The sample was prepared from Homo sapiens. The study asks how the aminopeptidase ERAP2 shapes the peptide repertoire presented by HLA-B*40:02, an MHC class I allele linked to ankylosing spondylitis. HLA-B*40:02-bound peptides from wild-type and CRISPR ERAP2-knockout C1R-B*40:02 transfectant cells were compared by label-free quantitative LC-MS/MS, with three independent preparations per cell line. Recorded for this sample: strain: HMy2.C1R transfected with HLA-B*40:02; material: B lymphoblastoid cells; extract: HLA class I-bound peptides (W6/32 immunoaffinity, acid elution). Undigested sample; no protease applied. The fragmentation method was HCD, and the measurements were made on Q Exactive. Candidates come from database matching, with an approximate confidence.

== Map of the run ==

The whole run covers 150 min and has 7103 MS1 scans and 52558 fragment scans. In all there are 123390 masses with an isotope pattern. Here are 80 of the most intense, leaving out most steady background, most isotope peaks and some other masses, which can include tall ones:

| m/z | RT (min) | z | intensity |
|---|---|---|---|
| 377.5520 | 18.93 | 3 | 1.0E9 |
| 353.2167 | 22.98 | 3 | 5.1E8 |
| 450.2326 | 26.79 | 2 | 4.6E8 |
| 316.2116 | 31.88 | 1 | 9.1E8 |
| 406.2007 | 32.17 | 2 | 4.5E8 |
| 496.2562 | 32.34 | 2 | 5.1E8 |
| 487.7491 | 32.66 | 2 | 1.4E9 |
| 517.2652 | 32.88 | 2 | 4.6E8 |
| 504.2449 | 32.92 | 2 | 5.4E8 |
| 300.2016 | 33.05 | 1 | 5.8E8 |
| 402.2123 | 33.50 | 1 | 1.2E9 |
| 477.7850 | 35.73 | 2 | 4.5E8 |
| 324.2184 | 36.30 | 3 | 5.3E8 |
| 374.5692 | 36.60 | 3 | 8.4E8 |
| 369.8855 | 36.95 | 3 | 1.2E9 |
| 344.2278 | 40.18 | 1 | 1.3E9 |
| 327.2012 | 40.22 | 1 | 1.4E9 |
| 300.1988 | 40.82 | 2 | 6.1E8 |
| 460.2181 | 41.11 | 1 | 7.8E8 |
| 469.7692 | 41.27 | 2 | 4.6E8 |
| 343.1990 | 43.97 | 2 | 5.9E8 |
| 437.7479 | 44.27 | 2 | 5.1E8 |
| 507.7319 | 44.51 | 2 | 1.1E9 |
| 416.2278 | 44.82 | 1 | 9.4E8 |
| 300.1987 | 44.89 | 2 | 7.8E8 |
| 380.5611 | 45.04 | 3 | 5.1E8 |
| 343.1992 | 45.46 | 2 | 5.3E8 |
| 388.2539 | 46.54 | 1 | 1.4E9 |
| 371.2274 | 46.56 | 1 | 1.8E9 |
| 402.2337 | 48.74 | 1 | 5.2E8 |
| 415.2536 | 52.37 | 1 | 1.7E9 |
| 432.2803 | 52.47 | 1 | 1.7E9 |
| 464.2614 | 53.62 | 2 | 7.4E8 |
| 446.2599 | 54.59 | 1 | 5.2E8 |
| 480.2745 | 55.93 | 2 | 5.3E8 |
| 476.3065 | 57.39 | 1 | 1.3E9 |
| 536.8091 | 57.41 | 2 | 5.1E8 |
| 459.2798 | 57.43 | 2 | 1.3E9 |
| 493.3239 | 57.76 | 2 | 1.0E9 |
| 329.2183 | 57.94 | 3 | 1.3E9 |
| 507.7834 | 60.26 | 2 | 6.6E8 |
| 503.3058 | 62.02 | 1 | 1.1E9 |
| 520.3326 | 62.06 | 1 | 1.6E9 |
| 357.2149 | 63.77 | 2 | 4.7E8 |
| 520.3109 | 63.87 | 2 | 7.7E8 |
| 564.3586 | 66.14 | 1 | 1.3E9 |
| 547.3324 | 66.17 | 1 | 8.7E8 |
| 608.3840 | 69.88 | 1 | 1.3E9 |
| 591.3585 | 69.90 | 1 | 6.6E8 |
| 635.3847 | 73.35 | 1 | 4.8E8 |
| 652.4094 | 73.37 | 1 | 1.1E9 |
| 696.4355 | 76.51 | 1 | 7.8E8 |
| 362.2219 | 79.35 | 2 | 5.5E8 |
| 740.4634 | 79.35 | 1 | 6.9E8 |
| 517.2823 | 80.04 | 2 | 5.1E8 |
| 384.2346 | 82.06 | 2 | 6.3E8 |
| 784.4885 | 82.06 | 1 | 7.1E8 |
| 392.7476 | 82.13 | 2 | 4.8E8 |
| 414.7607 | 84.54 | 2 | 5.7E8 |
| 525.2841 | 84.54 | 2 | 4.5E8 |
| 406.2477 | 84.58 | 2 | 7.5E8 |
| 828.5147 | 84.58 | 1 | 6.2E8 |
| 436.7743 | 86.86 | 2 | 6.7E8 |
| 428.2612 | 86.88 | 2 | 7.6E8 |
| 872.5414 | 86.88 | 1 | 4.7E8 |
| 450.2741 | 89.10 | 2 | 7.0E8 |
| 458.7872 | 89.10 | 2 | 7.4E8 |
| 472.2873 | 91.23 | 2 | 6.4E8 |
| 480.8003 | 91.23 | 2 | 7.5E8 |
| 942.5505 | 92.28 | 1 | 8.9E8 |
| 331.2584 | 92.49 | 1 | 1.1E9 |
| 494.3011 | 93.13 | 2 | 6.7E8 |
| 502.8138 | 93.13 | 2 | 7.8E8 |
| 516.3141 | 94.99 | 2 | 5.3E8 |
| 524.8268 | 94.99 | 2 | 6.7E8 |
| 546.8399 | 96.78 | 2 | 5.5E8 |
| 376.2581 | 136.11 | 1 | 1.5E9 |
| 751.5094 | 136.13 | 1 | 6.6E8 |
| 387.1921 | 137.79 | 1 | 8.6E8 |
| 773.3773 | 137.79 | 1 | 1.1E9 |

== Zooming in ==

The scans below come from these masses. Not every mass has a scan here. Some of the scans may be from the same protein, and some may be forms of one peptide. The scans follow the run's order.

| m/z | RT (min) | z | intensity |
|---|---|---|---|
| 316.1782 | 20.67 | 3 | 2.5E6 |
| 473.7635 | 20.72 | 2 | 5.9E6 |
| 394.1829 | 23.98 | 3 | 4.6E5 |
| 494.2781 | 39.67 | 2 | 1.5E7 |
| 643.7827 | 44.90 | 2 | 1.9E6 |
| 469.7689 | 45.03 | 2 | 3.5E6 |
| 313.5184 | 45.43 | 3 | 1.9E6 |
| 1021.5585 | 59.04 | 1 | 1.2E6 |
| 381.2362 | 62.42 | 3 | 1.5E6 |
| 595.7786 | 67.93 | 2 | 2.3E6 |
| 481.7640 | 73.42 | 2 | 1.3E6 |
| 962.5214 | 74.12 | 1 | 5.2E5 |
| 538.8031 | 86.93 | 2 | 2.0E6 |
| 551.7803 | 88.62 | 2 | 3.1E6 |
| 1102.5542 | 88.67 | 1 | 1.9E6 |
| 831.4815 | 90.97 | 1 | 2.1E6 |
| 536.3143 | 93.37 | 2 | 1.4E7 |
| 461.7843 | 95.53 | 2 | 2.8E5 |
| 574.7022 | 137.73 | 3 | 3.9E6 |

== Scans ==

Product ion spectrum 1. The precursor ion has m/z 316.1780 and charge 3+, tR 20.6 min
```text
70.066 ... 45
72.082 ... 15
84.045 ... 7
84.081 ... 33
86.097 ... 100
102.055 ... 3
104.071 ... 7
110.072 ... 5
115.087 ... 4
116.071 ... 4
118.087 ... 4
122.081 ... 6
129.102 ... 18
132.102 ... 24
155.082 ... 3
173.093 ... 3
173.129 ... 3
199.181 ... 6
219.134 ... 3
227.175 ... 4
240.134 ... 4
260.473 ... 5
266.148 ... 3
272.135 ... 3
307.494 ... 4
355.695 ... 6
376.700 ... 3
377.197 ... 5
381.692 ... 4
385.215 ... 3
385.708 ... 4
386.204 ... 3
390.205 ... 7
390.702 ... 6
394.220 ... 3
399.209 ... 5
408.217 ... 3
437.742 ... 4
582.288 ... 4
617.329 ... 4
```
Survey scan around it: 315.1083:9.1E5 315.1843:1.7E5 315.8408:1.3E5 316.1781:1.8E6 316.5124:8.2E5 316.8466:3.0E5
Peptide call: KEKSGPTSL, probability 0.90
Protein: Breast carcinoma-amplified sequence 1 (BCAS1, O75363)
Peak labels:
y1+ 132.102
y2+ 219.134
b8++ 408.217
b2-H2O+ 240.134
b7-H2O++ 355.695
b8-H2O++ 399.209
internal-GP 155.082
immonium P 70.066
immonium E-H2O 84.045
immonium K-NH3 84.081
immonium L/I 86.097
immonium E 102.055

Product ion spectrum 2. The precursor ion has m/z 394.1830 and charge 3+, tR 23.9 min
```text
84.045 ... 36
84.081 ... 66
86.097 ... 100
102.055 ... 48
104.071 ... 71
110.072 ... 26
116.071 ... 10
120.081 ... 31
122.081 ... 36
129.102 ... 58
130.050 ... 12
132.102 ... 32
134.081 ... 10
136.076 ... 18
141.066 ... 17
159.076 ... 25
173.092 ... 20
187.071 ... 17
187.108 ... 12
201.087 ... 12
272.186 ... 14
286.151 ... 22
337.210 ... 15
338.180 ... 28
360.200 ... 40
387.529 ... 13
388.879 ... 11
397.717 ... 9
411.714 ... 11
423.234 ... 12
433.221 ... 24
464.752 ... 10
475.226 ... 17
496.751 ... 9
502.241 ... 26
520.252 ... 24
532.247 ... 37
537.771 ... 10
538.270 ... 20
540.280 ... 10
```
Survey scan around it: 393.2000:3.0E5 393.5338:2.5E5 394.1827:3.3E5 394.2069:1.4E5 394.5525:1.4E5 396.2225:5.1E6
Peptide call: REFSEGDGRGA, probability 0.99
Protein: pre-mRNA 3' end processing protein WDR33 (WDR33, Q9C0J8)
Peak labels:
y4+ 360.200
y5+ 475.226
y6+ 532.247
b2+ 286.151
b3+ 433.221
b4+ 520.252
b4-H2O+ 502.241
immonium E-H2O 84.045
immonium E 102.055
immonium F 120.081

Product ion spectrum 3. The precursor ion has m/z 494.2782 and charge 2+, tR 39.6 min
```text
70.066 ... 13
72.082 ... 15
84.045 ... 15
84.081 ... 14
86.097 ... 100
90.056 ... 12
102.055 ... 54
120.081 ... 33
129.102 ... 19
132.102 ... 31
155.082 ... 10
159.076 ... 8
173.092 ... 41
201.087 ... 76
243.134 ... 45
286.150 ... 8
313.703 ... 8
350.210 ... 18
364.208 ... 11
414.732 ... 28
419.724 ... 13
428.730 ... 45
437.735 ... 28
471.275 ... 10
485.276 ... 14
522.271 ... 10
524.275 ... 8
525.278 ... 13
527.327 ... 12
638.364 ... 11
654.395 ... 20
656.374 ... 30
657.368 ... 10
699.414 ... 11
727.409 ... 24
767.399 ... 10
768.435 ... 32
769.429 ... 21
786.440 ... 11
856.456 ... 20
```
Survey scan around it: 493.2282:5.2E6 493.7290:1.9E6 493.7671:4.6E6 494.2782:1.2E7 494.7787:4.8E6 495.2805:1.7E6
Peptide call: REKIEAEL, probability 0.99
Protein: 14-3-3 protein beta/alpha (YWHAB, P31946)
Peak labels:
y1+ 132.102
b2+ 286.150
b4+ 527.327
b5+ 656.374
b6+ 727.409
b6++ 364.208
b7+ 856.456
b7++ 428.730
y2-H2O+ 243.134
b5-H2O+ 638.364
b7-H2O++ 419.724
a6+ 699.414
precursor-H2O++ 485.276
immonium E-H2O 84.045
immonium K-NH3 84.081
immonium L/I 86.097
immonium E 102.055

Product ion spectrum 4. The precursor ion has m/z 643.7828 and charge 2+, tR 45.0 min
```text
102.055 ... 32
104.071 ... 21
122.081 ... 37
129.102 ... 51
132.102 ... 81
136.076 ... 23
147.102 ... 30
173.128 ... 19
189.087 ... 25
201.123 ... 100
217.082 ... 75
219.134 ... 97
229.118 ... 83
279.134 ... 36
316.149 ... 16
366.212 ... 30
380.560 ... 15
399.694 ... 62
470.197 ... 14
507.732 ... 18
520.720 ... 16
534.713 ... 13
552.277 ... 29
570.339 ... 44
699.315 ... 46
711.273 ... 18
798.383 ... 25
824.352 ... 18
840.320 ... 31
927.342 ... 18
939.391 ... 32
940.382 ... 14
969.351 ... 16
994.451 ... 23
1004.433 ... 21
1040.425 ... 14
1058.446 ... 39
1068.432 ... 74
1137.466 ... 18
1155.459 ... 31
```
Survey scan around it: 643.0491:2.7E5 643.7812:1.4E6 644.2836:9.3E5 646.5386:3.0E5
Peptide call: VEYREM(+15.99)DESL, probability 0.99
Protein: Lysine-specific histone demethylase 1A (KDM1A, O60341)
Peak labels:
y1+ 132.102
y2+ 219.134
y8+ 1058.446
b2+ 229.118
b6+ 824.352
b7+ 939.391
b7++ 470.197
b8+ 1068.432
b8++ 534.713
b9+ 1155.459
y8-CH4SO+ 994.451
y8-H2O+ 1040.425
y8-H2O++ 520.720
b8-CH4SO+ 1004.433
a2+ 201.123
internal-ES-CO 189.087
internal-ES 217.082
immonium E 102.055
immonium Y 136.076

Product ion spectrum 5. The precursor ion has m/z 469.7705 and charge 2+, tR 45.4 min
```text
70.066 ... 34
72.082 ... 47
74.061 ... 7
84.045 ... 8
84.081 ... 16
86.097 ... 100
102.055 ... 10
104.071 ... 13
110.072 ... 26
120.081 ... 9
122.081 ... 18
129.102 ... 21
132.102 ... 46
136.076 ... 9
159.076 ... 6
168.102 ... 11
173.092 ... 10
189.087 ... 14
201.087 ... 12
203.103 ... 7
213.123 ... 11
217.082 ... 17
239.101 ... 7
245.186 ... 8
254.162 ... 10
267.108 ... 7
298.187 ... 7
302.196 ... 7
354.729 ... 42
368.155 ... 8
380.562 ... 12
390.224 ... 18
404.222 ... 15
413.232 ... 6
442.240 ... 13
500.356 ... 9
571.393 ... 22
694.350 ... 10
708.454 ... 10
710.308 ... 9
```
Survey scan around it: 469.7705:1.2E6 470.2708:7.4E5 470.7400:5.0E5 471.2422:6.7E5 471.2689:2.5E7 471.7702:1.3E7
Peptide call: TEHAVIRL, probability 0.75; else TEHRGILL, probability 0.15
The fragments do not clearly separate these candidates.
Protein: Adenosine deaminase (ADA, P00813), if the peptide is right
Peak labels, assuming the first:
y1+ 132.102
y4+ 500.356
y5+ 571.393
y6+ 708.454
y6++ 354.729
b3+ 368.155
a1+ 74.061
a2+ 203.103
internal-EH 267.108
immonium V 72.082
immonium E-H2O 84.045
immonium L/I 86.097
immonium E 102.055
immonium H 110.072

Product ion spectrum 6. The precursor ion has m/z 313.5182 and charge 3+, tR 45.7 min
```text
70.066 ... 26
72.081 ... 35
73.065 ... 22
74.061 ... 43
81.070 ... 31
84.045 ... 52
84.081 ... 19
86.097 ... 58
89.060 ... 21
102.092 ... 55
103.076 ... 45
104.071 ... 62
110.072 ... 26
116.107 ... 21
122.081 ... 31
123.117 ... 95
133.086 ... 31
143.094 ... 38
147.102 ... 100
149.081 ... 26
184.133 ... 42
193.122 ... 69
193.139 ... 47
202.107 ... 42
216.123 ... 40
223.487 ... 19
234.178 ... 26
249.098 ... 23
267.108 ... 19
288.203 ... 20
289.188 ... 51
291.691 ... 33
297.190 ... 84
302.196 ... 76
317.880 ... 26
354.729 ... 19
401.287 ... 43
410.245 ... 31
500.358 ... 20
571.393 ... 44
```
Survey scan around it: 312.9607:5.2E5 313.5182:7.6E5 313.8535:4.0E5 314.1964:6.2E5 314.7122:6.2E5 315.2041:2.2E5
Peptide call: TEHAVIRL, probability 0.99
Protein: Adenosine deaminase (ADA, P00813)
Peak labels:
y2+ 288.203
y3+ 401.287
y4+ 500.358
y5+ 571.393
y6++ 354.729
y7-H2O++ 410.245
a1+ 74.061
immonium V 72.081
immonium E-H2O 84.045
immonium L/I 86.097
immonium H 110.072

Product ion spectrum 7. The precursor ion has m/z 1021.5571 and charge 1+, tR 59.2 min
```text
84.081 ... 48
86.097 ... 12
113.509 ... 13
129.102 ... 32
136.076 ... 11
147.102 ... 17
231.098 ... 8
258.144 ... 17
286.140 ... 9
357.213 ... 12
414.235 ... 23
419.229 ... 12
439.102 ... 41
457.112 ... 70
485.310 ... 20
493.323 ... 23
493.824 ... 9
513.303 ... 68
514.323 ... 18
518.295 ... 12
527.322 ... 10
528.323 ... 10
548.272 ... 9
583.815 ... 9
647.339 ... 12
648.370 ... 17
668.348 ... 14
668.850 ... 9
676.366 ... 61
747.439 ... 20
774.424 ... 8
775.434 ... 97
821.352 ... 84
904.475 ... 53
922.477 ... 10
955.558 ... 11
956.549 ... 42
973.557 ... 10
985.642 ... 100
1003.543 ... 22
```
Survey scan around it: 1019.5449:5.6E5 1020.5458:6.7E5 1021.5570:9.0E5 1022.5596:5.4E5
Peptide call: KEGVVYVEV, probability 0.98
Protein: Adenosine deaminase (ADA, P00813)
Peak labels:
b2+ 258.144
b4+ 414.235
b5+ 513.303
b6+ 676.366
b7+ 775.434
b8+ 904.475
a5+ 485.310
a6+ 648.370
a7+ 747.439
precursor-H2O+ 1003.543
internal-EGV 286.140
internal-GVVY 419.229
immonium K-NH3 84.081
immonium Y 136.076

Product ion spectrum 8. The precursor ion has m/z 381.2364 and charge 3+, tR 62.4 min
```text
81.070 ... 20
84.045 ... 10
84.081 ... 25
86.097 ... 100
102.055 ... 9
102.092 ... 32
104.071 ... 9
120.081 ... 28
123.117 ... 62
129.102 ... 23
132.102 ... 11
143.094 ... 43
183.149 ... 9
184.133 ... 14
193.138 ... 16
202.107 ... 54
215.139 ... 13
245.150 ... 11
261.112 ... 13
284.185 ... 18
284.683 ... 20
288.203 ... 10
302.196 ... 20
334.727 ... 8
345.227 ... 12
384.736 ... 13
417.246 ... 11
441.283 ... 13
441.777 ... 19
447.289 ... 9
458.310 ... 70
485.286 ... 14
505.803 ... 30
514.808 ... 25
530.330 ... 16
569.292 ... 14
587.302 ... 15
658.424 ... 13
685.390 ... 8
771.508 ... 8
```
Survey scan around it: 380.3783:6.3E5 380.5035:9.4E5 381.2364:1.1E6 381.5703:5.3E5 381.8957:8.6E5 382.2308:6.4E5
Peptide call: LEQLKIERL, probability 0.99
Protein: pre-mRNA 3' end processing protein WDR33 (WDR33, Q9C0J8)
Peak labels:
y1+ 132.102
y2+ 288.203
y3+ 417.246
y4+ 530.330
y5+ 658.424
y6+ 771.508
y8++ 514.808
b8++ 505.803
y7-H2O++ 441.283
y7-NH3++ 441.777
a2+ 215.139
immonium E-H2O 84.045
immonium K-NH3 84.081
immonium L/I 86.097
immonium E 102.055

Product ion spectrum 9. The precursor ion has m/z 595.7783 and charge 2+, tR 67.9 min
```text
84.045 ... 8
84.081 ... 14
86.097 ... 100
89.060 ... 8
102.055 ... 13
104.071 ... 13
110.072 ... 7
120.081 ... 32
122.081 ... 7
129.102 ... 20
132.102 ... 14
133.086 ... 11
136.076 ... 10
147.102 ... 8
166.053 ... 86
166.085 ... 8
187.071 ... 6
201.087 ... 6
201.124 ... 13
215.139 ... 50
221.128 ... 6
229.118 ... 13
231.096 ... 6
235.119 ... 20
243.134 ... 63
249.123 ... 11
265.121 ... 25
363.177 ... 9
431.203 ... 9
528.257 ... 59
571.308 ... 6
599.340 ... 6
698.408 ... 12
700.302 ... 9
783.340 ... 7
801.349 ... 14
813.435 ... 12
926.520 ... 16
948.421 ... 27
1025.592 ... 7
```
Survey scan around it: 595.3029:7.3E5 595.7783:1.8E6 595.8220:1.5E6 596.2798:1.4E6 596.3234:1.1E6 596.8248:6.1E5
Peptide call: IEFTGDPHQF, probability 0.99
Protein: Ubiquitin conjugation factor E4 A (UBE4A, Q14139)
Peak labels:
y1+ 166.085
y3+ 431.203
y4+ 528.257
y6+ 700.302
y7+ 801.349
y8+ 948.421
b2+ 243.134
y7-H2O+ 783.340
a2+ 215.139
internal-FT-CO 221.128
internal-PH 235.119
internal-FT 249.123
internal-PHQ 363.177
immonium E-H2O 84.045
immonium L/I 86.097
immonium E 102.055
immonium H 110.072
immonium F 120.081
Probable second peptide in the scan: VEVKDIELVM(+15.99) [z=2] - y1+ 166.053, b2+ 229.118, y2+ 265.121, b5+ 571.308, b7+ 813.435, b8+ 926.520, b9+ 1025.592

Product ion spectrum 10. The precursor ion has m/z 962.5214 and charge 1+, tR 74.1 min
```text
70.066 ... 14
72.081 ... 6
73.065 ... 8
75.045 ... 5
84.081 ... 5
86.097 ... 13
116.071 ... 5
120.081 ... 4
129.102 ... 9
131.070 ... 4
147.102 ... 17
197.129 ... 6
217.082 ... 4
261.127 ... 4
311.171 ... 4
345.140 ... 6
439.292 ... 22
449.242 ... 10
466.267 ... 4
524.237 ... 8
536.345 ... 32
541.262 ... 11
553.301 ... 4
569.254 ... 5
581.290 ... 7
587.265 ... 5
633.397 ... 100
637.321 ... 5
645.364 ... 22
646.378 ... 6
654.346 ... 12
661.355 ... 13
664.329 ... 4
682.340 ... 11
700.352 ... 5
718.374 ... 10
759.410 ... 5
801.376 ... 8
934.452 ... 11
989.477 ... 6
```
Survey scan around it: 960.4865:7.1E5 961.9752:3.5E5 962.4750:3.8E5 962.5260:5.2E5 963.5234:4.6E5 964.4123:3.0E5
Peptide call: EEAPPPPLL, probability 0.90
Protein: mRNA-capping enzyme (RNGTT, O60942)
Peak labels:
y4+ 439.292
y5+ 536.345
y6+ 633.397
b5+ 524.237
immonium P 70.066
immonium L/I 86.097

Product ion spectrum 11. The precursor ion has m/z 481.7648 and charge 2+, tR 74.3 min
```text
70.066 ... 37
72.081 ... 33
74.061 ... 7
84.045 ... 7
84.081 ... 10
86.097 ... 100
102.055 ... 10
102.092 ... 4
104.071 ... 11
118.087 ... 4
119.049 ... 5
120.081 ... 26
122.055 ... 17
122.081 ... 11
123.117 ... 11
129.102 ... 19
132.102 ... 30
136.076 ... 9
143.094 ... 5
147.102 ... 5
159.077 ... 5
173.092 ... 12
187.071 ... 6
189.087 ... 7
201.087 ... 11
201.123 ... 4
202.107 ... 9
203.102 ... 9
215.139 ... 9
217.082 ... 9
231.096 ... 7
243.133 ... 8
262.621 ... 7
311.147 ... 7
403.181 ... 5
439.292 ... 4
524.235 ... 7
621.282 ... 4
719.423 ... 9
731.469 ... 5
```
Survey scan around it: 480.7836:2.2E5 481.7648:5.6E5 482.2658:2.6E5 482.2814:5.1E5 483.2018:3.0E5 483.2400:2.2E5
Peptide call: EEAPPPPLL, probability 0.85
Protein: mRNA-capping enzyme (RNGTT, O60942)
Peak labels:
y1+ 132.102
y4+ 439.292
b5+ 524.235
b6+ 621.282
a1+ 102.055
a2+ 231.096
immonium P 70.066
immonium E-H2O 84.045
immonium L/I 86.097

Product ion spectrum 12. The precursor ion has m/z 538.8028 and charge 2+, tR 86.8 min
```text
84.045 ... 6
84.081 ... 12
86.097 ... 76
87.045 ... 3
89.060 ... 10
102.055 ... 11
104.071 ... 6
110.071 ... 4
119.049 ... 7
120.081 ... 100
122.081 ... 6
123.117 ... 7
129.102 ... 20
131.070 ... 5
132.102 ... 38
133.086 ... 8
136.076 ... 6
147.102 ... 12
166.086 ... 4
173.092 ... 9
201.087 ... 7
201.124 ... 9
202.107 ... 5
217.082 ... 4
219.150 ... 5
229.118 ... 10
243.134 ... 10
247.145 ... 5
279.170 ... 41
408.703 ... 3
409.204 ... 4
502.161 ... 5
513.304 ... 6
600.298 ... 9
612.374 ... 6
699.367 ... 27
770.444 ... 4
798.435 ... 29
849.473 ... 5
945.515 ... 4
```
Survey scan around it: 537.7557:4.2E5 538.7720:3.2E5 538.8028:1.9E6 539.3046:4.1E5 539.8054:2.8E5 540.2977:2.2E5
Peptide call: KASPSEVVFL, probability 0.75; else GEKGDIVVFL, probability 0.15
The fragments do not clearly separate these candidates.
Peak labels, assuming the first:
y1+ 132.102
y2+ 279.170
b6+ 600.298
b7+ 699.367
b8+ 798.435
a8+ 770.444
internal-EV-CO 201.124
internal-SE 217.082
internal-VF-CO 219.150
internal-EV 229.118
internal-VF 247.145
immonium E-H2O 84.045
immonium K-NH3 84.081
immonium L/I 86.097
immonium E 102.055
immonium F 120.081

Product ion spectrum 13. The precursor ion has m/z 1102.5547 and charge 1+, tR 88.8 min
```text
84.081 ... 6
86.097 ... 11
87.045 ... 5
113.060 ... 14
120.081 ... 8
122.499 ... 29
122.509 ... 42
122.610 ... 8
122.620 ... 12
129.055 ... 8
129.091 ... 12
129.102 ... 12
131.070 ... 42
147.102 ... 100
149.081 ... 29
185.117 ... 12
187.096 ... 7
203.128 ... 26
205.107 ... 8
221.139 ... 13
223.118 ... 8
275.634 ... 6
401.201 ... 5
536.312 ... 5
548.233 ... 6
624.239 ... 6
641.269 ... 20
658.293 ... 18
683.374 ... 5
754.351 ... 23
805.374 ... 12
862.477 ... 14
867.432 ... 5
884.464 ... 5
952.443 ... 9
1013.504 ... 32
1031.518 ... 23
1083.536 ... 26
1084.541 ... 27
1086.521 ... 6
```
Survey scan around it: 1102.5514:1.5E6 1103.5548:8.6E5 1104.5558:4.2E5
Peptide call: (-17.03)-QEFNRLLEA, probability 0.98
Protein: Lysine-specific histone demethylase 1A (KDM1A, O60341)
Peak labels:
y7+ 862.477
b5+ 658.293
b7+ 884.464
b8+ 1013.504
b5-NH3+ 641.269
b6-NH3+ 754.351
b7-NH3+ 867.432
precursor-H2O+ 1084.541
immonium L/I 86.097
immonium F 120.081

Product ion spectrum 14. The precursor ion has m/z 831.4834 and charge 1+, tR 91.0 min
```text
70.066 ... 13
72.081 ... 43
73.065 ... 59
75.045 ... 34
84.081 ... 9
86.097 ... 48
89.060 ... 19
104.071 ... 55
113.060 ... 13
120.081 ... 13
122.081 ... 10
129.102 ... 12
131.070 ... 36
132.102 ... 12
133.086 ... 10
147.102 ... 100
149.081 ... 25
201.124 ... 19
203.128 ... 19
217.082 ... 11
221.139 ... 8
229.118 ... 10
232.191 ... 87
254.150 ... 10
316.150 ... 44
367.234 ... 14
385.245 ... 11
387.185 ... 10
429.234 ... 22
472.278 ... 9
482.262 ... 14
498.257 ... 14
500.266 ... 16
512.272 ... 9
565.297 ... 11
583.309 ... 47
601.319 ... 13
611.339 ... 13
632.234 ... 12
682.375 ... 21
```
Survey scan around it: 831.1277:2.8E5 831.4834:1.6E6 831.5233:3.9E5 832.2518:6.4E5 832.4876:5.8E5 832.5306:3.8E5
Peptide call: TDVLATVL, probability 0.99
Protein: AP-2 complex subunit alpha-1 (AP2A1, O95782)
Peak labels:
y1+ 132.102
b2+ 217.082
b3+ 316.150
b4+ 429.234
b5+ 500.266
b6+ 601.319
y4-H2O+ 385.245
b5-H2O+ 482.262
b6-H2O+ 583.309
b7-H2O+ 682.375
a5+ 472.278
immonium V 72.081
immonium L/I 86.097

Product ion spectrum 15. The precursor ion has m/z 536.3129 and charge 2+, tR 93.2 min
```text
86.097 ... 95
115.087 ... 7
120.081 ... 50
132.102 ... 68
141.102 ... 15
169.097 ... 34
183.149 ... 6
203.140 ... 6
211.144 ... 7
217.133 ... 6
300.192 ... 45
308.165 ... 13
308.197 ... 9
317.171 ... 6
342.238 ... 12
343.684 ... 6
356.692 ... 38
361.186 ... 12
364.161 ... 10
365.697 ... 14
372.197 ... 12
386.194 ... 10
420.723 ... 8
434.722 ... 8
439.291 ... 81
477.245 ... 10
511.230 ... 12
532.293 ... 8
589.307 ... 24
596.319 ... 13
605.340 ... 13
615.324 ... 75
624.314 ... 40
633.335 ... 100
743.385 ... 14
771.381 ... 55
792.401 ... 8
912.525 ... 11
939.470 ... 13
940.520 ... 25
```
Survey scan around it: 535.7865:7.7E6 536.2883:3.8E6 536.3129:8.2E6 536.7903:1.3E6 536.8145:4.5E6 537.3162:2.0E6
Peptide call: RDFLTPPLL, probability 0.99
Protein: AP-2 complex subunit alpha-1 (AP2A1, O95782)
Peak labels:
y1+ 132.102
y3+ 342.238
y4+ 439.291
b4+ 532.293
b5+ 633.335
b5++ 317.171
b6++ 365.697
b8+ 940.520
b5-H2O+ 615.324
b5-H2O++ 308.165
b6-H2O++ 356.692
a5+ 605.340
a8+ 912.525
internal-PL-CO 183.149
internal-PL 211.144
internal-PPL 308.197
immonium L/I 86.097
immonium F 120.081

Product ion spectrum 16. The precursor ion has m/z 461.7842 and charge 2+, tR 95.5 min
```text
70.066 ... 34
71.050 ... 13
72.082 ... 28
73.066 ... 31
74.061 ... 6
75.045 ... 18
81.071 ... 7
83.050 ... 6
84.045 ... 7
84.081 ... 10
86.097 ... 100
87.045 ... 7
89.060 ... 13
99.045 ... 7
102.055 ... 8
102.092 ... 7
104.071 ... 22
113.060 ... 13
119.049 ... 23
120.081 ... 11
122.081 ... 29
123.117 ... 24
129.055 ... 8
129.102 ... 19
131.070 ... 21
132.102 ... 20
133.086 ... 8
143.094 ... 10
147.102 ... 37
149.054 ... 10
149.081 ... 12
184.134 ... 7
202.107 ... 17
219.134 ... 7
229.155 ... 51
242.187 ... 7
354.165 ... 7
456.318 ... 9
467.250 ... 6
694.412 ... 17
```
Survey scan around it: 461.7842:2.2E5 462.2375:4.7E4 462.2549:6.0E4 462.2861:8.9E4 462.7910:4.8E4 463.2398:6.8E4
Peptide call: (-17.03)-QEILKVPL, probability 0.99
Protein: DEP domain-containing protein 1B (DEPDC1B, Q8WUY9)
Peak labels:
y1+ 132.102
y2+ 229.155
y4+ 456.318
b3+ 354.165
b4+ 467.250
b6+ 694.412
a1+ 84.045
internal-LK 242.187
immonium P 70.066
immonium V 72.082
immonium K-NH3 84.081
immonium L/I 86.097
immonium E 102.055

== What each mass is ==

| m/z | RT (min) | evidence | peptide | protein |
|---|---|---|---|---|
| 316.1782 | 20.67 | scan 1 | KEKSGPTSL | BCAS1 |
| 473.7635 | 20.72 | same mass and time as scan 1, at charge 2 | KEKSGPTSL | BCAS1 |
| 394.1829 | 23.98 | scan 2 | REFSEGDGRGA | WDR33 |
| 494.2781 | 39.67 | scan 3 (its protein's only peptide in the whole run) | REKIEAEL | YWHAB (rests on one peptide) |
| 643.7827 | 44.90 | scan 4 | VEYREM(+15.99)DESL | KDM1A |
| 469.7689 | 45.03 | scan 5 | TEHAVIRL (uncertain) | ADA, if the peptide is right |
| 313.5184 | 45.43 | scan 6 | TEHAVIRL | ADA |
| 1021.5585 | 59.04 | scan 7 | KEGVVYVEV | ADA |
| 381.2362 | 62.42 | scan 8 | LEQLKIERL | WDR33 |
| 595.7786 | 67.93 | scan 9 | IEFTGDPHQF | UBE4A |
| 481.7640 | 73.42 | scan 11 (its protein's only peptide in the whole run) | EEAPPPPLL | RNGTT (rests on one peptide) |
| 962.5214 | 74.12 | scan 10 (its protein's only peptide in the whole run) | EEAPPPPLL | RNGTT (rests on one peptide) |
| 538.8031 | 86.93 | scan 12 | KASPSEVVFL (uncertain) | - |
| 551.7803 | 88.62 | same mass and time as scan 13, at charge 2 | (-17.03)-QEFNRLLEA | KDM1A |
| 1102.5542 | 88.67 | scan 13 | (-17.03)-QEFNRLLEA | KDM1A |
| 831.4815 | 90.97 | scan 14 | TDVLATVL | AP2A1 |
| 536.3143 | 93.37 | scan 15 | RDFLTPPLL | AP2A1 |
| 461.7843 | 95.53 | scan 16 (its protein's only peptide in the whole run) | (-17.03)-QEILKVPL | DEPDC1B (rests on one peptide) |
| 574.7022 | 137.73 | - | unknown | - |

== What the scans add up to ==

- Scans 2 and 8: 2 peptides of pre-mRNA 3' end processing protein WDR33 (WDR33, Q9C0J8). These scans cover residues 556-564 and 1059-1069 of its 1336 residues.
- Scans 4 and 13: 2 peptides of Lysine-specific histone demethylase 1A (KDM1A, O60341). These scans cover residues 118-127 and 380-388 of its 852 residues.
- Scans 6 and 7: 2 peptides of Adenosine deaminase (ADA, P00813). These scans cover residues 92-100 and 276-283 of its 363 residues. Scan 5 may belong here too.
- Scans 14 and 15: 2 peptides of AP-2 complex subunit alpha-1 (AP2A1, O95782). These scans cover residues 592-599 and 832-840 of its 977 residues.